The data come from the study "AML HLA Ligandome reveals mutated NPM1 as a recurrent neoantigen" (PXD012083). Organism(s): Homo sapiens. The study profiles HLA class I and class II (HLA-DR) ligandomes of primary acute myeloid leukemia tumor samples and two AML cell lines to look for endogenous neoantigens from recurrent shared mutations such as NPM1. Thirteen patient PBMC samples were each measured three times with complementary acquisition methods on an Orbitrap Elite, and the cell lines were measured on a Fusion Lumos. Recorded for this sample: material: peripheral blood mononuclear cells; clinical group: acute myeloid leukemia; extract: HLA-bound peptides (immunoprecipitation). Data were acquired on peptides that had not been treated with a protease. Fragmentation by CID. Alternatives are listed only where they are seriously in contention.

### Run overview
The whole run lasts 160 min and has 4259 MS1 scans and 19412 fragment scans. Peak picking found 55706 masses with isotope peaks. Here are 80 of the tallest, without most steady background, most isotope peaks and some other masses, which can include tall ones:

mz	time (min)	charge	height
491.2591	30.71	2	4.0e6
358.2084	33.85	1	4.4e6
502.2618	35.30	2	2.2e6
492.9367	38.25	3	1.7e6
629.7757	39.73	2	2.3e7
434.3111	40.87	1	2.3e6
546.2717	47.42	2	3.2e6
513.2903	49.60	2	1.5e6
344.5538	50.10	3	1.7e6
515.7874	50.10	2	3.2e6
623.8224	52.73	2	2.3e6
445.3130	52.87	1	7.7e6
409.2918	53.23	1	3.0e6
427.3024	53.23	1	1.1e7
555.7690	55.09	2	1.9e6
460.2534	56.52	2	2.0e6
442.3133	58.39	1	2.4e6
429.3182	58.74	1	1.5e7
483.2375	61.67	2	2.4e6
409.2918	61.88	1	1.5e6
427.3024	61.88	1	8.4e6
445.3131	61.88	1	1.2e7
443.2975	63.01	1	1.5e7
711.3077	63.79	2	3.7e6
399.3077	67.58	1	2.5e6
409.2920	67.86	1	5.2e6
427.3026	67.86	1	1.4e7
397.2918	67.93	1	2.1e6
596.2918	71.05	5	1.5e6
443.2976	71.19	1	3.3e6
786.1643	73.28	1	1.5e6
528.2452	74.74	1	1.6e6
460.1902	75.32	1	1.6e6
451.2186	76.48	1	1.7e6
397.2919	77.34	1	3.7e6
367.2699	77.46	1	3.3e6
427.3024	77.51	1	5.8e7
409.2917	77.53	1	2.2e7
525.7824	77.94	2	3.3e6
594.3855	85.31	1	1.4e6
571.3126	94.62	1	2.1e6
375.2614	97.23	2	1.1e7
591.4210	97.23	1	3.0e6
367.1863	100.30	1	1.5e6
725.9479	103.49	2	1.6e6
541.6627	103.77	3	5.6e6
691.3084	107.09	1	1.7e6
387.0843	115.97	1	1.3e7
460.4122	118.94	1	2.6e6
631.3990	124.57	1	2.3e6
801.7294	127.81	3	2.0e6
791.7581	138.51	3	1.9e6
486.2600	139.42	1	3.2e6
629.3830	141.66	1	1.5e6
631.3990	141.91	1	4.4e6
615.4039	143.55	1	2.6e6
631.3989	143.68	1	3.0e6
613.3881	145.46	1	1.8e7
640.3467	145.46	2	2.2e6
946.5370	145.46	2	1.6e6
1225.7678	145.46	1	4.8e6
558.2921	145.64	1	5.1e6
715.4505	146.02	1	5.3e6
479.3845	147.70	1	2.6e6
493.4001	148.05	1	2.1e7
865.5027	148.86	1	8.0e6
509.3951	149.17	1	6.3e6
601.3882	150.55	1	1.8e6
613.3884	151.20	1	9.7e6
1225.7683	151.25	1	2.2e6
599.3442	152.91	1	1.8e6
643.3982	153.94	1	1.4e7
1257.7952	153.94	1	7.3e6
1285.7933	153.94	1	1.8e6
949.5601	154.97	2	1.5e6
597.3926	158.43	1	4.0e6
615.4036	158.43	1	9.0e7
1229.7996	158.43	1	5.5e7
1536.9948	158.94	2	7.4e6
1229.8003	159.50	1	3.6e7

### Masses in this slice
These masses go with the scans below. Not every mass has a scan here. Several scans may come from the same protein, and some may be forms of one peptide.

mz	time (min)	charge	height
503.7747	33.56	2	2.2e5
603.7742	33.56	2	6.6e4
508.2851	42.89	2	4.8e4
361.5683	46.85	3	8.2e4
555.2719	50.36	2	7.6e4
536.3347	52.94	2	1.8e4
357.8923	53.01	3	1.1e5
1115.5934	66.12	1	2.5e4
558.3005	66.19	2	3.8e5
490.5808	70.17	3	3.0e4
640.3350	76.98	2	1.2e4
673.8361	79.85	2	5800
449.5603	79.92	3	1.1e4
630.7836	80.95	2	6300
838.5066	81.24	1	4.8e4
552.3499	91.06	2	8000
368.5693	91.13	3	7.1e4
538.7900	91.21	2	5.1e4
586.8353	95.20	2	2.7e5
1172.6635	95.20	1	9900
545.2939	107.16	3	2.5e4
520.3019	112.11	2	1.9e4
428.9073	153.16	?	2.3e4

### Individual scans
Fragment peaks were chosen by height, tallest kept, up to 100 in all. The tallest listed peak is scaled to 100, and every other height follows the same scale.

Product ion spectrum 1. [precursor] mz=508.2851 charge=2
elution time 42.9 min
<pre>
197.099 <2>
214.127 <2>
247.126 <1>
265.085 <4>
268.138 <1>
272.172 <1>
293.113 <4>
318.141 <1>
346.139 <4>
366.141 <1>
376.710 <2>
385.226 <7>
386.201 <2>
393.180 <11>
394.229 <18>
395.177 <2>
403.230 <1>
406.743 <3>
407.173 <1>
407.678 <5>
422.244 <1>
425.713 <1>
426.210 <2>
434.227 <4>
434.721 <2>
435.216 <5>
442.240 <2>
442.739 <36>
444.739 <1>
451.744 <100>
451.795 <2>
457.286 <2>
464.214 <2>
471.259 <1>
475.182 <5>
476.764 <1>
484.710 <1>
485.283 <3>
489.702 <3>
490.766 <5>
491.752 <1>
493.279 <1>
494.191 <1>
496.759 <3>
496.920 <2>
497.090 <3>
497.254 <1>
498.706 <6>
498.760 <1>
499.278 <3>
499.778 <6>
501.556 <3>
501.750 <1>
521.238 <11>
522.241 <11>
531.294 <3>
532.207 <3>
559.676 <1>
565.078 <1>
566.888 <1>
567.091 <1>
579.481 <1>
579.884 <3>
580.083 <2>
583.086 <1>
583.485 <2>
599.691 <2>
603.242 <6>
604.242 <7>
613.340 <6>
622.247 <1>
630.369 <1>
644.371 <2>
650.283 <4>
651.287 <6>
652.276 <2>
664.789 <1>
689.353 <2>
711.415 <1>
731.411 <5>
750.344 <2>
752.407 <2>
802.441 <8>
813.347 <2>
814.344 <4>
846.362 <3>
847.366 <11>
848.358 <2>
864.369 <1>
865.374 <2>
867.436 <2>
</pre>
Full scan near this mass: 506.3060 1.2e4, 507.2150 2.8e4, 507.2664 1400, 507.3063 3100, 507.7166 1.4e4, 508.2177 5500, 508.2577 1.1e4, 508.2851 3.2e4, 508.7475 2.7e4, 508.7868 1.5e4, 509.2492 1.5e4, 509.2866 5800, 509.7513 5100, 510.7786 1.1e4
What it could be:
1) GRASIQRDL: 99%
Labelled peaks: {"214.127": "b2", "247.126": "y2", "268.138": "b3-NH3", "376.710": "b7-NH3(2+)", "385.226": "b7(2+)", "386.201": "y3-NH3", "403.230": "y3", "434.227": "b8-NH3(2+)", "442.739": "b8(2+)", "457.286": "a5", "471.259": "y8-NH3(2+)", "485.283": "b5", "499.278": "p-H2O(2+)", "499.778": "p-NH3(2+)", "531.294": "y4", "613.340": "b6", "644.371": "y5", "731.411": "y6", "752.407": "b7-NH3", "802.441": "y7", "867.436": "b8-NH3"}

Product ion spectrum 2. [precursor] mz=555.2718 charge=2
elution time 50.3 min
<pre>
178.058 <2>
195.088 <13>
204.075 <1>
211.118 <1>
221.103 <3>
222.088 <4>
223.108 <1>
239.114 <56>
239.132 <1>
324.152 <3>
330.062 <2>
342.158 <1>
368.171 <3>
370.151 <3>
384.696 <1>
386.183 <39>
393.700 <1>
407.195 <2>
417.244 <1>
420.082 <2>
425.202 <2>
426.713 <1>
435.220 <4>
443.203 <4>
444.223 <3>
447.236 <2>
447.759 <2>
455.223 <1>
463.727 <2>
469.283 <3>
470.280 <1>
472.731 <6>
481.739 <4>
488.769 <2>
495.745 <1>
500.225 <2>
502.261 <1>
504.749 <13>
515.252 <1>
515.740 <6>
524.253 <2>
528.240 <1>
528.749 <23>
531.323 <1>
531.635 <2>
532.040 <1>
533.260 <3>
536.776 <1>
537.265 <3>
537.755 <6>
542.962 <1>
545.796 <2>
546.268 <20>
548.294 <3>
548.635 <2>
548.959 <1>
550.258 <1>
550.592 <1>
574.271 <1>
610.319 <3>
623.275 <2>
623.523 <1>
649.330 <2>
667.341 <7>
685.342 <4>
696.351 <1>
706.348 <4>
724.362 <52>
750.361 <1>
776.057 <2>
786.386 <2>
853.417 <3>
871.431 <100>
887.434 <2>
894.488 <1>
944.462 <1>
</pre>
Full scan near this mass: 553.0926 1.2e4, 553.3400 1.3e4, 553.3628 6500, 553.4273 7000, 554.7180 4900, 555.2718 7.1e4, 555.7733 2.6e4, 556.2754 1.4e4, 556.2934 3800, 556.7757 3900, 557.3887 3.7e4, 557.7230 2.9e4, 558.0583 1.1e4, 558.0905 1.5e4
What it could be:
1) THFGGGKTTGF: 99%
Labelled peaks: {"211.118": "a2", "221.103": "b2-H2O", "223.108": "y2", "239.114": "b2", "324.152": "y3", "342.158": "internal HFG", "368.171": "b3-H2O", "384.696": "b8-H2O(2+)", "386.183": "b3", "393.700": "b8(2+)", "407.195": "y4-H2O", "425.202": "y4", "435.220": "b9-H2O(2+)", "443.203": "b4", "444.223": "b9(2+)", "463.727": "b10-H2O(2+)", "472.731": "b10(2+)", "495.745": "y10-H2O(2+)", "500.225": "b5", "504.749": "y10(2+)", "546.268": "p-H2O(2+)", "610.319": "y6", "649.330": "y7-H2O", "667.341": "y7", "685.342": "b7", "706.348": "y8-H2O", "724.362": "y8", "786.386": "b8", "853.417": "y9-H2O", "871.431": "y9", "887.434": "b9", "944.462": "b10"}

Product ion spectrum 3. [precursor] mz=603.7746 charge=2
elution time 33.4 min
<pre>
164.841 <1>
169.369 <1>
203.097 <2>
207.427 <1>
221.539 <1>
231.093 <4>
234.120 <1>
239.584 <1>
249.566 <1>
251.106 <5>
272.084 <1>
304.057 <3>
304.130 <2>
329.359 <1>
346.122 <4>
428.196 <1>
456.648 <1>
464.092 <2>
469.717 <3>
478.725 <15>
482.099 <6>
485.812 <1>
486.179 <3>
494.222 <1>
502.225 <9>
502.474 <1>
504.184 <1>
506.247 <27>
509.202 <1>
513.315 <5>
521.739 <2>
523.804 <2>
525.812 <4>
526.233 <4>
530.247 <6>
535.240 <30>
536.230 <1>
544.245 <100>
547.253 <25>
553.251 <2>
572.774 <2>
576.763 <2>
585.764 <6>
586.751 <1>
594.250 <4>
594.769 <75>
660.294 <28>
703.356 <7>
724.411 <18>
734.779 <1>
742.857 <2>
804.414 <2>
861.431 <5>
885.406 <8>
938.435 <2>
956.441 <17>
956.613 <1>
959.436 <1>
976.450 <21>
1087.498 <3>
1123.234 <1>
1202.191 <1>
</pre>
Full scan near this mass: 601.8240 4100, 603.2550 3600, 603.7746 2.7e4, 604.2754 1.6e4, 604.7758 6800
What it could be:
1) TEDGTRPQAMT: 99%
Labelled peaks: {"251.106": "y2", "304.130": "y3-H2O", "346.122": "b3", "428.196": "internal PQAM", "469.717": "b9-H2O(2+)", "478.725": "b9(2+)", "486.179": "b5-H2O", "535.240": "b10-H2O(2+)", "544.245": "b10(2+)", "547.253": "y5", "553.251": "y10(2+)", "594.769": "p-H2O(2+)", "660.294": "b6", "703.356": "y6", "861.431": "y8", "885.406": "b8", "938.435": "b9-H2O", "956.441": "b9", "976.450": "y9"}

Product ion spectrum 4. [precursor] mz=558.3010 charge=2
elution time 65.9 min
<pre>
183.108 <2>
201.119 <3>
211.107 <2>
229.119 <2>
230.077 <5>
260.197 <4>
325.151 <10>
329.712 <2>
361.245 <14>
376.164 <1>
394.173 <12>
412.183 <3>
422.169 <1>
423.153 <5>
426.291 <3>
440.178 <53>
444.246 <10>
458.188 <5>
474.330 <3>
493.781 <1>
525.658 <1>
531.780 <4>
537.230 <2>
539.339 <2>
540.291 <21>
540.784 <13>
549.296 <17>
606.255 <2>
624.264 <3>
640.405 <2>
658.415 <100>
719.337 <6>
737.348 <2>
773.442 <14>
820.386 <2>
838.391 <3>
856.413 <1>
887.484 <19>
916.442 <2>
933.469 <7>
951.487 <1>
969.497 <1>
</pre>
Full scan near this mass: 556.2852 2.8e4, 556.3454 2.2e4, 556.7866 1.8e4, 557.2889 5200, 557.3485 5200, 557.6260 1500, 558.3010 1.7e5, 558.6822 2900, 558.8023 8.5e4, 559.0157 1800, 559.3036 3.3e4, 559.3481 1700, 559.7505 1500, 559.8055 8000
What it could be:
1) EVNDPSLTIK: 99%
Labelled peaks: {"211.107": "b2-H2O", "229.119": "b2", "230.077": "internal ND", "260.197": "y2", "325.151": "b3-H2O", "329.712": "y6(2+)", "361.245": "y3", "440.178": "b4-H2O", "444.246": "y8(2+)", "458.188": "b4", "474.330": "y4", "493.781": "y9(2+)", "537.230": "b5-H2O", "549.296": "p-H2O(2+)", "624.264": "b6-H2O", "640.405": "y6-H2O", "658.415": "y6", "737.348": "b7-H2O", "773.442": "y7", "838.391": "b8-H2O", "856.413": "b8", "887.484": "y8", "951.487": "b9-H2O", "969.497": "b9"}

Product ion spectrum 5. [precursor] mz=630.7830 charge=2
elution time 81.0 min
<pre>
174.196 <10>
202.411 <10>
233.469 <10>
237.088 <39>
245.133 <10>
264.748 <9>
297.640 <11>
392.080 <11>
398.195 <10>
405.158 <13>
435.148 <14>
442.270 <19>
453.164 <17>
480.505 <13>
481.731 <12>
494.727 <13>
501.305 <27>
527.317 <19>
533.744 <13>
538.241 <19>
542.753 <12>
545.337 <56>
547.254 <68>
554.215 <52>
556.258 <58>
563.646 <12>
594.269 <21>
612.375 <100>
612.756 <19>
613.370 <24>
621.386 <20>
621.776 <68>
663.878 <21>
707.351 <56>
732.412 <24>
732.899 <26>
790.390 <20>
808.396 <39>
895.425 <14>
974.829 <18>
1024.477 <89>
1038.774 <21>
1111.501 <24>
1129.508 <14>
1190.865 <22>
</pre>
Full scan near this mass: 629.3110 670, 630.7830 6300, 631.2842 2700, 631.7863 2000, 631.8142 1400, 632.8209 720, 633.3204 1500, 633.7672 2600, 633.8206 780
What it could be:
1) MPEHVLTSESM: 99%
Labelled peaks: {"237.088": "y2", "297.640": "b5(2+)", "405.158": "internal TSES", "435.148": "y4-H2O", "453.164": "y4", "547.254": "b10-H2O(2+)", "554.215": "y5", "556.258": "b10(2+)", "594.269": "b5", "621.776": "p-H2O(2+)", "707.351": "b6", "790.390": "b7-H2O", "808.396": "b7", "895.425": "b8", "1024.477": "b9", "1111.501": "b10", "1129.508": "y10"}

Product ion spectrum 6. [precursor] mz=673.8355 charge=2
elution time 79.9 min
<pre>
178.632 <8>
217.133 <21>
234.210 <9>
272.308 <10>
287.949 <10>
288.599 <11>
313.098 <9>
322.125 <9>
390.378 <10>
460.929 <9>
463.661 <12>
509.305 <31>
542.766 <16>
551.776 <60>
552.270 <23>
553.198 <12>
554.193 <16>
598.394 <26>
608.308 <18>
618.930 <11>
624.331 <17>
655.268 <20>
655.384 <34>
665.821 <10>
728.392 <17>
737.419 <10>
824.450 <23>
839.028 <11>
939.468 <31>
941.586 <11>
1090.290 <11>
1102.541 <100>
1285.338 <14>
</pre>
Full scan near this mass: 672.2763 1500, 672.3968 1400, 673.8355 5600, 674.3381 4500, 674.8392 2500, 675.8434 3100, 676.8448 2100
What it could be:
1) MIYDSLDYAKK: 99%
Labelled peaks: {"217.133": "a2", "509.305": "y4", "542.766": "y9-H2O(2+)", "551.776": "y9(2+)", "608.308": "y10(2+)", "624.331": "y5", "737.419": "y6", "824.450": "y7", "939.468": "y8", "1102.541": "y9"}

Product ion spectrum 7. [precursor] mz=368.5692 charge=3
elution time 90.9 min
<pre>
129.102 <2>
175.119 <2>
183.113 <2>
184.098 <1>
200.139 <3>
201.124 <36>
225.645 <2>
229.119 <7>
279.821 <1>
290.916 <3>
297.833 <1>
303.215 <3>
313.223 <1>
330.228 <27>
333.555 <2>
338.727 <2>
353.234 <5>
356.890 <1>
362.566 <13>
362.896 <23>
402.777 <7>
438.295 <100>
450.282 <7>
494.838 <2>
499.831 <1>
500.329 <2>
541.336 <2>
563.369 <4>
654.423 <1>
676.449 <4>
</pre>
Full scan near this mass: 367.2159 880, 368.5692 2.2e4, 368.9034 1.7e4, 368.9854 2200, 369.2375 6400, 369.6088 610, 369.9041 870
What it could be:
1) DLAKIIFKR: 99%
Labelled peaks: {"175.119": "y1", "200.139": "internal AK", "201.124": "a2", "225.645": "y3(2+)", "229.119": "b2", "303.215": "y2", "313.223": "internal LAK", "330.228": "y8(3+)", "338.727": "y5(2+)", "362.566": "p-H2O(3+)", "362.896": "p-NH3(3+)", "402.777": "y6(2+)", "438.295": "y7(2+)", "450.282": "y3", "494.838": "y8(2+)", "541.336": "b5", "563.369": "y4", "654.423": "b6", "676.449": "y5"}

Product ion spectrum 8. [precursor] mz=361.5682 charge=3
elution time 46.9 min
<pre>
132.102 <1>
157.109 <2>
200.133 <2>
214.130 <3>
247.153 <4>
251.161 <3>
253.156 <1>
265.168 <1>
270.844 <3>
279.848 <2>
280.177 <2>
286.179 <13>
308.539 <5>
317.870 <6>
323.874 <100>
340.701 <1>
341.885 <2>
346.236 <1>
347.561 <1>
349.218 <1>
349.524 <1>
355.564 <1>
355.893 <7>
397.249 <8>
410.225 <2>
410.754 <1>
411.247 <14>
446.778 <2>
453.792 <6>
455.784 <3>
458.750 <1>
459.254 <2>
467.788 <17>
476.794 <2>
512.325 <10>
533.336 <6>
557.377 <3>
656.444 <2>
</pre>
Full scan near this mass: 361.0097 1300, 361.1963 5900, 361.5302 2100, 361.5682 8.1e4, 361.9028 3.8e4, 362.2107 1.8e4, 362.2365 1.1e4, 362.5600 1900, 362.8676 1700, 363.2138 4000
What it could be:
1) RRNVGRVLL: 99%
Labelled peaks: {"132.102": "y1", "157.109": "b2(2+)", "214.130": "b3(2+)", "355.564": "p-H2O(3+)", "355.893": "p-NH3(3+)", "410.225": "b3-NH3", "410.754": "b7-H2O(2+)", "411.247": "b7-NH3(2+)", "467.788": "b8-NH3(2+)", "557.377": "y5", "656.444": "y6"}

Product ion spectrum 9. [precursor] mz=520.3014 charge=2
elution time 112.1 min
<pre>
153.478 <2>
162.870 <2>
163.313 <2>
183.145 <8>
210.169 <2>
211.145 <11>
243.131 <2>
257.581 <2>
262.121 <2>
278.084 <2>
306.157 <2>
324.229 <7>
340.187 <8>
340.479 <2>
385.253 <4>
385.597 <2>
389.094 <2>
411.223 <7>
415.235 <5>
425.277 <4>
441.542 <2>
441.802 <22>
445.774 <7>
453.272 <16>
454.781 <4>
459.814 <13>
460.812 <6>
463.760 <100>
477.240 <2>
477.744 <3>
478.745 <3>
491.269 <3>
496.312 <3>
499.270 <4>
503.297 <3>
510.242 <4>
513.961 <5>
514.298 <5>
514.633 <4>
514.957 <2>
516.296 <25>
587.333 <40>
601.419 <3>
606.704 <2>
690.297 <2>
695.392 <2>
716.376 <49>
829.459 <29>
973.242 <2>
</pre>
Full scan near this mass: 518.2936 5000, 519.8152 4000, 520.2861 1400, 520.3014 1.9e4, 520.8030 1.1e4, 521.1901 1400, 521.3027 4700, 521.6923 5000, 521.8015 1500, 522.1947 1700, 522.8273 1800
What it could be:
1) LPIEAPIRM: 99%
Labelled peaks: {"211.145": "b2", "306.157": "y2", "324.229": "b3", "340.187": "internal PIE", "411.223": "internal PIEA", "415.235": "y7(2+)", "425.277": "a4", "445.774": "b8(2+)", "453.272": "b4", "463.760": "y8(2+)", "499.270": "y4-NH3", "516.296": "y4", "587.333": "y5", "716.376": "y6", "829.459": "y7"}

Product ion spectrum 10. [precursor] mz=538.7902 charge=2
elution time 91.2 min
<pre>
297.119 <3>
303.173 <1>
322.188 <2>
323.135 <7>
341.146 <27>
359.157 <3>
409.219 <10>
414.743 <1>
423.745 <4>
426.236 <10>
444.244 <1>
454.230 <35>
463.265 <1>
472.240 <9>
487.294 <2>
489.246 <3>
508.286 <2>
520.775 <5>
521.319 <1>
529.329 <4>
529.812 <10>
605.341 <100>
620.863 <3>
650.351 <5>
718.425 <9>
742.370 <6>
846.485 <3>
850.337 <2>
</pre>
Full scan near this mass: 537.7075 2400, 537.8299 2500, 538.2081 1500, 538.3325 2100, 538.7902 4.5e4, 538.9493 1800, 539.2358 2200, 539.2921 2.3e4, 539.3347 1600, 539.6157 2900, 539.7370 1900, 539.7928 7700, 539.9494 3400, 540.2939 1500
What it could be:
1) ETQLPVSFR: 99%
Labelled peaks: {"303.173": "y5(2+)", "322.188": "y2", "341.146": "b3-H2O", "359.157": "b3", "409.219": "y3", "414.743": "y7-H2O(2+)", "423.745": "y7(2+)", "444.244": "a4", "454.230": "b4-H2O", "472.240": "b4", "508.286": "y4", "605.341": "y5", "650.351": "b6-H2O", "718.425": "y6", "846.485": "y7"}

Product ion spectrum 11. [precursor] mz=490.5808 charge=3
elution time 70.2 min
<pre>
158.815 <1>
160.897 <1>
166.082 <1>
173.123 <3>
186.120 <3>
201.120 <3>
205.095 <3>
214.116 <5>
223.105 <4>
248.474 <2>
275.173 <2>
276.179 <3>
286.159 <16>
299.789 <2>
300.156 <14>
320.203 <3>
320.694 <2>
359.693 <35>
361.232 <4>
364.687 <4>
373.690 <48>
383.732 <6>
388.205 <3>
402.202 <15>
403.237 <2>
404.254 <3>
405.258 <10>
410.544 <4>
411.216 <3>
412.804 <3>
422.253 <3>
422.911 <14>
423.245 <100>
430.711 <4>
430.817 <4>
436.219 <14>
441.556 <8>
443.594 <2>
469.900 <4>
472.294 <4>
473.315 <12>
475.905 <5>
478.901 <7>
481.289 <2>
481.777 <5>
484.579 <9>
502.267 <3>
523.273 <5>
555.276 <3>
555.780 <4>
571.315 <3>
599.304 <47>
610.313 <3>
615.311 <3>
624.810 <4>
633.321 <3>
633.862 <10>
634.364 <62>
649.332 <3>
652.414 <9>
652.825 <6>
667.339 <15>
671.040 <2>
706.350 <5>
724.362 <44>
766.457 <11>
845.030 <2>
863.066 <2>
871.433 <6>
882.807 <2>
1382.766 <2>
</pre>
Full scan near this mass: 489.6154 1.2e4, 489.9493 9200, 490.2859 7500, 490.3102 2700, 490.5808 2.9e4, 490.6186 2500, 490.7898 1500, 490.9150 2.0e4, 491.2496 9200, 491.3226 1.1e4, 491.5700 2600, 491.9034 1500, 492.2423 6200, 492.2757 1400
Against scan 2, the neutral mass is about 360.19 Da heavier. The peaks in common include that scan's y2, y6, y7, y8 and y9. Shifted by that mass, divided by the ion's charge: that scan's b2 to 599.304 (b5 here), b10(2+) to 652.825 (b13(2+) here).
What it could be:
1) GFRTHFGGGKTTGF: 99%
Labelled peaks: {"205.095": "b2", "223.105": "y2", "300.156": "b5(2+)", "364.687": "b6-H2O(2+)", "373.690": "b6(2+)", "402.202": "b7(2+)", "430.711": "b8(2+)", "436.219": "y9(2+)", "484.579": "p-H2O(3+)", "523.273": "b10(2+)", "555.276": "y11(2+)", "599.304": "b5", "610.313": "y6", "615.311": "b12-H2O(2+)", "624.810": "y12-NH3(2+)", "633.321": "y12(2+)", "649.332": "y7-H2O", "652.825": "b13(2+)", "667.339": "y7", "706.350": "y8-H2O", "724.362": "y8", "871.433": "y9"}

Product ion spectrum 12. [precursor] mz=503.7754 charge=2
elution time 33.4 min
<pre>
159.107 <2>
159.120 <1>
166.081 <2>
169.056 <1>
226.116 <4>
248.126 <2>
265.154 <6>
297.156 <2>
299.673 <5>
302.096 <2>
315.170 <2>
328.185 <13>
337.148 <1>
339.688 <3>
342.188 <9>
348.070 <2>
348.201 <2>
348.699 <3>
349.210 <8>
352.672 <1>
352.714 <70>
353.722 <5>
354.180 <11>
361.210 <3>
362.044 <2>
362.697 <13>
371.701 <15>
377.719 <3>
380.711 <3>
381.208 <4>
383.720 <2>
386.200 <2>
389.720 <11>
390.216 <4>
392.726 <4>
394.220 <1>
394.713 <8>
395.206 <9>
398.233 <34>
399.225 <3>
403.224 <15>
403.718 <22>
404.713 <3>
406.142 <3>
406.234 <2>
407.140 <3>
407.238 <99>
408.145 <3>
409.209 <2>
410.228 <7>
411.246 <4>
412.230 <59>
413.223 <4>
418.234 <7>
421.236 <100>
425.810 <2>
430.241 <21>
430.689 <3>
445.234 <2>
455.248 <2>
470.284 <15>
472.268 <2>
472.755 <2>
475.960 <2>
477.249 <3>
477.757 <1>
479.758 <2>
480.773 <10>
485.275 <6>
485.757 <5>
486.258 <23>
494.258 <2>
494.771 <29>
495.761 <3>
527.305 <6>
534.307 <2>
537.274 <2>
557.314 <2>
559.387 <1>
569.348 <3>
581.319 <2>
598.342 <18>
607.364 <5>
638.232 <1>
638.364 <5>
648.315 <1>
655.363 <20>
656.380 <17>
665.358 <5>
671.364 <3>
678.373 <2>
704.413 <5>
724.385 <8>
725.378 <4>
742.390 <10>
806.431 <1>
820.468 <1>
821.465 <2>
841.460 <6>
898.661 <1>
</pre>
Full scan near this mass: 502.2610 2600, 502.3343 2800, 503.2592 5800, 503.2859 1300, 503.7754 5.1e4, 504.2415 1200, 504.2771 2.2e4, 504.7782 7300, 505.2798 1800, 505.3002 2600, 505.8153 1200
What it could be:
1) GQRKGAGSVF: 99%
Labelled peaks: {"265.154": "y2", "299.673": "b6(2+)", "328.185": "b7(2+)", "342.188": "b3", "362.697": "b8-H2O(2+)", "371.701": "b8(2+)", "409.209": "y4", "412.230": "b9-H2O(2+)", "421.236": "b9(2+)", "470.284": "b4", "494.771": "p-H2O(2+)", "527.305": "b5", "537.274": "y6", "581.319": "b6-NH3", "598.342": "b6", "655.363": "b7", "665.358": "y7", "724.385": "b8-H2O", "725.378": "b8-NH3", "742.390": "b8", "821.465": "y8", "841.460": "b9"}

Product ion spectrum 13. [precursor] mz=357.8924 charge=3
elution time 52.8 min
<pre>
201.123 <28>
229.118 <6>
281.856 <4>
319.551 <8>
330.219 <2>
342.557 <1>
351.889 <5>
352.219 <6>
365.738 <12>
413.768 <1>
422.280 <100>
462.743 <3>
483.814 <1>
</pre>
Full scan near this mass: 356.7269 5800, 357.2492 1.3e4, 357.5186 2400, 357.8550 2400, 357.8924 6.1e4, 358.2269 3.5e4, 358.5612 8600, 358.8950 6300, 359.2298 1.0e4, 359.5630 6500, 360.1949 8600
What it could be:
1) DLLASLKRR: 90%
Labelled peaks: {"201.123": "a2", "229.118": "b2", "281.856": "y7(3+)", "319.551": "y8(3+)", "330.219": "y5(2+)", "351.889": "p-H2O(3+)", "352.219": "p-NH3(3+)", "365.738": "y6(2+)", "413.768": "y7-NH3(2+)", "422.280": "y7(2+)"}

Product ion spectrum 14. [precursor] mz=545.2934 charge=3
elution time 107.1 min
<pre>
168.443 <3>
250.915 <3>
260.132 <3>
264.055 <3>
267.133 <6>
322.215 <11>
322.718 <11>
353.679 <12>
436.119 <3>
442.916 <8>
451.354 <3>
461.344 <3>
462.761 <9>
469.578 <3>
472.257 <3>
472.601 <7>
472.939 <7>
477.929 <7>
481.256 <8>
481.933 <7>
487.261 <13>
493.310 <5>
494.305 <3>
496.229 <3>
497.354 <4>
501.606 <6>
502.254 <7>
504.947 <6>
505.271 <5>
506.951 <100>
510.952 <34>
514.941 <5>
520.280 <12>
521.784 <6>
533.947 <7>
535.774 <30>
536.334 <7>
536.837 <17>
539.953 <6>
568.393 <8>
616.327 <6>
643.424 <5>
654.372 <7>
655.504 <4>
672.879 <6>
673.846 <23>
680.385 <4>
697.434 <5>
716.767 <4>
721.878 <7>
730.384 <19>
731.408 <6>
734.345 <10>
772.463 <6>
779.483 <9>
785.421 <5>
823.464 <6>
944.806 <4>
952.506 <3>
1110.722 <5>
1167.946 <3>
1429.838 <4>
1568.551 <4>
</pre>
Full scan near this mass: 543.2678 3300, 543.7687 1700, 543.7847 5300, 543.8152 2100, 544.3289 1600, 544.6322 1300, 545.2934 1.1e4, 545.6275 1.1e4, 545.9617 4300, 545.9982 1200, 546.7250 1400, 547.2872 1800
What it could be:
1) DGERLYQEARKIVG: 90%
Labelled peaks: {"322.215": "y6(2+)", "496.229": "b8(2+)", "506.951": "y13(3+)", "643.424": "y6", "673.846": "b11(2+)", "721.878": "b12-NH3(2+)", "730.384": "b12(2+)", "731.408": "y12(2+)", "734.345": "b6", "772.463": "y7"}

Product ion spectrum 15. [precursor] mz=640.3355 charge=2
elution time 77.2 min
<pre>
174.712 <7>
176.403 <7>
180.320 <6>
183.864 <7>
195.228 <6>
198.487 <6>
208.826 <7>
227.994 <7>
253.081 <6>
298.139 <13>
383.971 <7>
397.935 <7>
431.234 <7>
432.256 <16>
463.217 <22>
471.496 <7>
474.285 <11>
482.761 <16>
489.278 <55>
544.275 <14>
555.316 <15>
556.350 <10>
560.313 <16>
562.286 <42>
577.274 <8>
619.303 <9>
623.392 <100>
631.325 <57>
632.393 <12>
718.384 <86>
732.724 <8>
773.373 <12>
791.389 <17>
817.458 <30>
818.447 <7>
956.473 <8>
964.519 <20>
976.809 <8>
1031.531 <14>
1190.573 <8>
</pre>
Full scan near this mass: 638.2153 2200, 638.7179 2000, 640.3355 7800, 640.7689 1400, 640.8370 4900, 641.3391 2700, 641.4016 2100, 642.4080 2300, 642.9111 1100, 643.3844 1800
What it could be:
1) DTVFVGTAGTVGR: 99%
Labelled peaks: {"298.139": "b3-H2O", "432.256": "y4", "463.217": "b4", "482.761": "y10(2+)", "489.278": "y5", "544.275": "b5-H2O", "560.313": "y6", "562.286": "b5", "619.303": "b6", "631.325": "p-H2O(2+)", "718.384": "y8", "773.373": "b8-H2O", "791.389": "b8", "817.458": "y9", "964.519": "y10"}

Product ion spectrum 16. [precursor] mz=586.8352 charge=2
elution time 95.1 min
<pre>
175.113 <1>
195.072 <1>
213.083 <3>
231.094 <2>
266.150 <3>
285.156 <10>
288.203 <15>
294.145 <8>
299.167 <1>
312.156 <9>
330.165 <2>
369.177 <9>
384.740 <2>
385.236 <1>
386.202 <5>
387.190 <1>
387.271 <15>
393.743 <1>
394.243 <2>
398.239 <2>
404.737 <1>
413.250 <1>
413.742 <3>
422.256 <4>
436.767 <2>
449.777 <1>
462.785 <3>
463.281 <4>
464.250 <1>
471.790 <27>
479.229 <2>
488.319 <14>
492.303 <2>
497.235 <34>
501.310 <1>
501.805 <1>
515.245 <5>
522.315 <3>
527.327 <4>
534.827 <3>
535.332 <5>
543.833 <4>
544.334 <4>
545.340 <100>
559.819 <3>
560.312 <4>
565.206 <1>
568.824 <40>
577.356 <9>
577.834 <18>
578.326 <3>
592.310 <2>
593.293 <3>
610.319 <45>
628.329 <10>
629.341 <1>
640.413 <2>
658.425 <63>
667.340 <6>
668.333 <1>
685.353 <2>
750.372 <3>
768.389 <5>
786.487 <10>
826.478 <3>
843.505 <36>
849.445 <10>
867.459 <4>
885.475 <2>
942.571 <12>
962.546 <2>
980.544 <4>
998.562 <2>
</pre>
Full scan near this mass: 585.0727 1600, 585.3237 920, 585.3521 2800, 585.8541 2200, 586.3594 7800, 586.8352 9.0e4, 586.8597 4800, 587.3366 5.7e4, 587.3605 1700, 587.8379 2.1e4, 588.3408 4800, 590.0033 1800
What it could be:
1) ETVGQLGTVLR: 99%
Labelled peaks: {"213.083": "b2-H2O", "231.094": "b2", "285.156": "internal VGQ", "288.203": "y2", "312.156": "b3-H2O", "330.165": "b3", "369.177": "b4-H2O", "384.740": "y7-H2O(2+)", "385.236": "y7-NH3(2+)", "386.202": "internal TVGQ", "387.190": "b4", "387.271": "y3", "393.743": "y7(2+)", "398.239": "internal VGQL", "413.250": "y8-H2O(2+)", "413.742": "y8-NH3(2+)", "422.256": "y8(2+)", "462.785": "y9-H2O(2+)", "463.281": "y9-NH3(2+)", "471.790": "y9(2+)", "488.319": "y4", "497.235": "b5-H2O", "515.245": "b5", "522.315": "y10(2+)", "527.327": "y5-H2O", "545.340": "y5", "577.834": "p-H2O(2+)", "578.326": "p-NH3(2+)", "610.319": "b6-H2O", "628.329": "b6", "640.413": "y6-H2O", "658.425": "y6", "667.340": "b7-H2O", "668.333": "b7-NH3", "685.353": "b7", "768.389": "b8-H2O", "786.487": "y7", "826.478": "y8-NH3", "843.505": "y8", "867.459": "b9-H2O", "885.475": "b9", "942.571": "y9", "980.544": "b10-H2O", "998.562": "b10"}

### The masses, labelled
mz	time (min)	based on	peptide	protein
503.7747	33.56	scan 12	GQRKGAGSVF	RPL8
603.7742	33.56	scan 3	TEDGTRPQAMT	ESYT2
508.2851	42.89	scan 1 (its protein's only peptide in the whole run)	GRASIQRDL	CEACAM4 (rests on one peptide)
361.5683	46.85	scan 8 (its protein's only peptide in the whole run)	RRNVGRVLL	FBXO34 (rests on one peptide)
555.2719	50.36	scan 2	THFGGGKTTGF	RPS24
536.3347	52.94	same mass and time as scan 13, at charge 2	DLLASLKRR	DHX38
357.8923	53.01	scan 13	DLLASLKRR	DHX38
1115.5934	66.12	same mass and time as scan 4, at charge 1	EVNDPSLTIK	MT-CO2
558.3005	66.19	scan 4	EVNDPSLTIK	MT-CO2
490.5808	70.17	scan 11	GFRTHFGGGKTTGF	RPS24
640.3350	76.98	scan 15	DTVFVGTAGTVGR	TSPYL5
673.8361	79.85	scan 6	MIYDSLDYAKK	RPS24
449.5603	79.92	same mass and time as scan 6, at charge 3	MIYDSLDYAKK	RPS24
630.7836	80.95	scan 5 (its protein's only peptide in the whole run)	MPEHVLTSESM	ZFY (rests on one peptide)
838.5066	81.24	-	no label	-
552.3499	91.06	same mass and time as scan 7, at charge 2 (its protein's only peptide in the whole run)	DLAKIIFKR	NASP (rests on one peptide)
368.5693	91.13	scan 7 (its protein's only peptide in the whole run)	DLAKIIFKR	NASP (rests on one peptide)
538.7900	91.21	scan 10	ETQLPVSFR	SNRNP200
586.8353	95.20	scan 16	ETVGQLGTVLR	MPO
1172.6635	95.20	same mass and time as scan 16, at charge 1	ETVGQLGTVLR	MPO
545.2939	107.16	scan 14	DGERLYQEARKIVG	MPO
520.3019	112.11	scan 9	LPIEAPIRM	MT-CO2
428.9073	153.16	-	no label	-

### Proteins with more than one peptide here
- Scans 2, 6 and 11: 3 peptides of Small ribosomal subunit protein eS24 (RPS24, P62847). These scans cover residues 59-72 and 74-84 of its 133 residues.
- Scans 4 and 9: 2 peptides of Cytochrome c oxidase subunit 2 (MT-CO2, P00403). These scans cover residues 89-98 and 144-152 of its 227 residues.
- Scans 14 and 16: 2 peptides of Myeloperoxidase (MPO, P05164). These scans cover residues 438-451 and 612-622 of its 745 residues.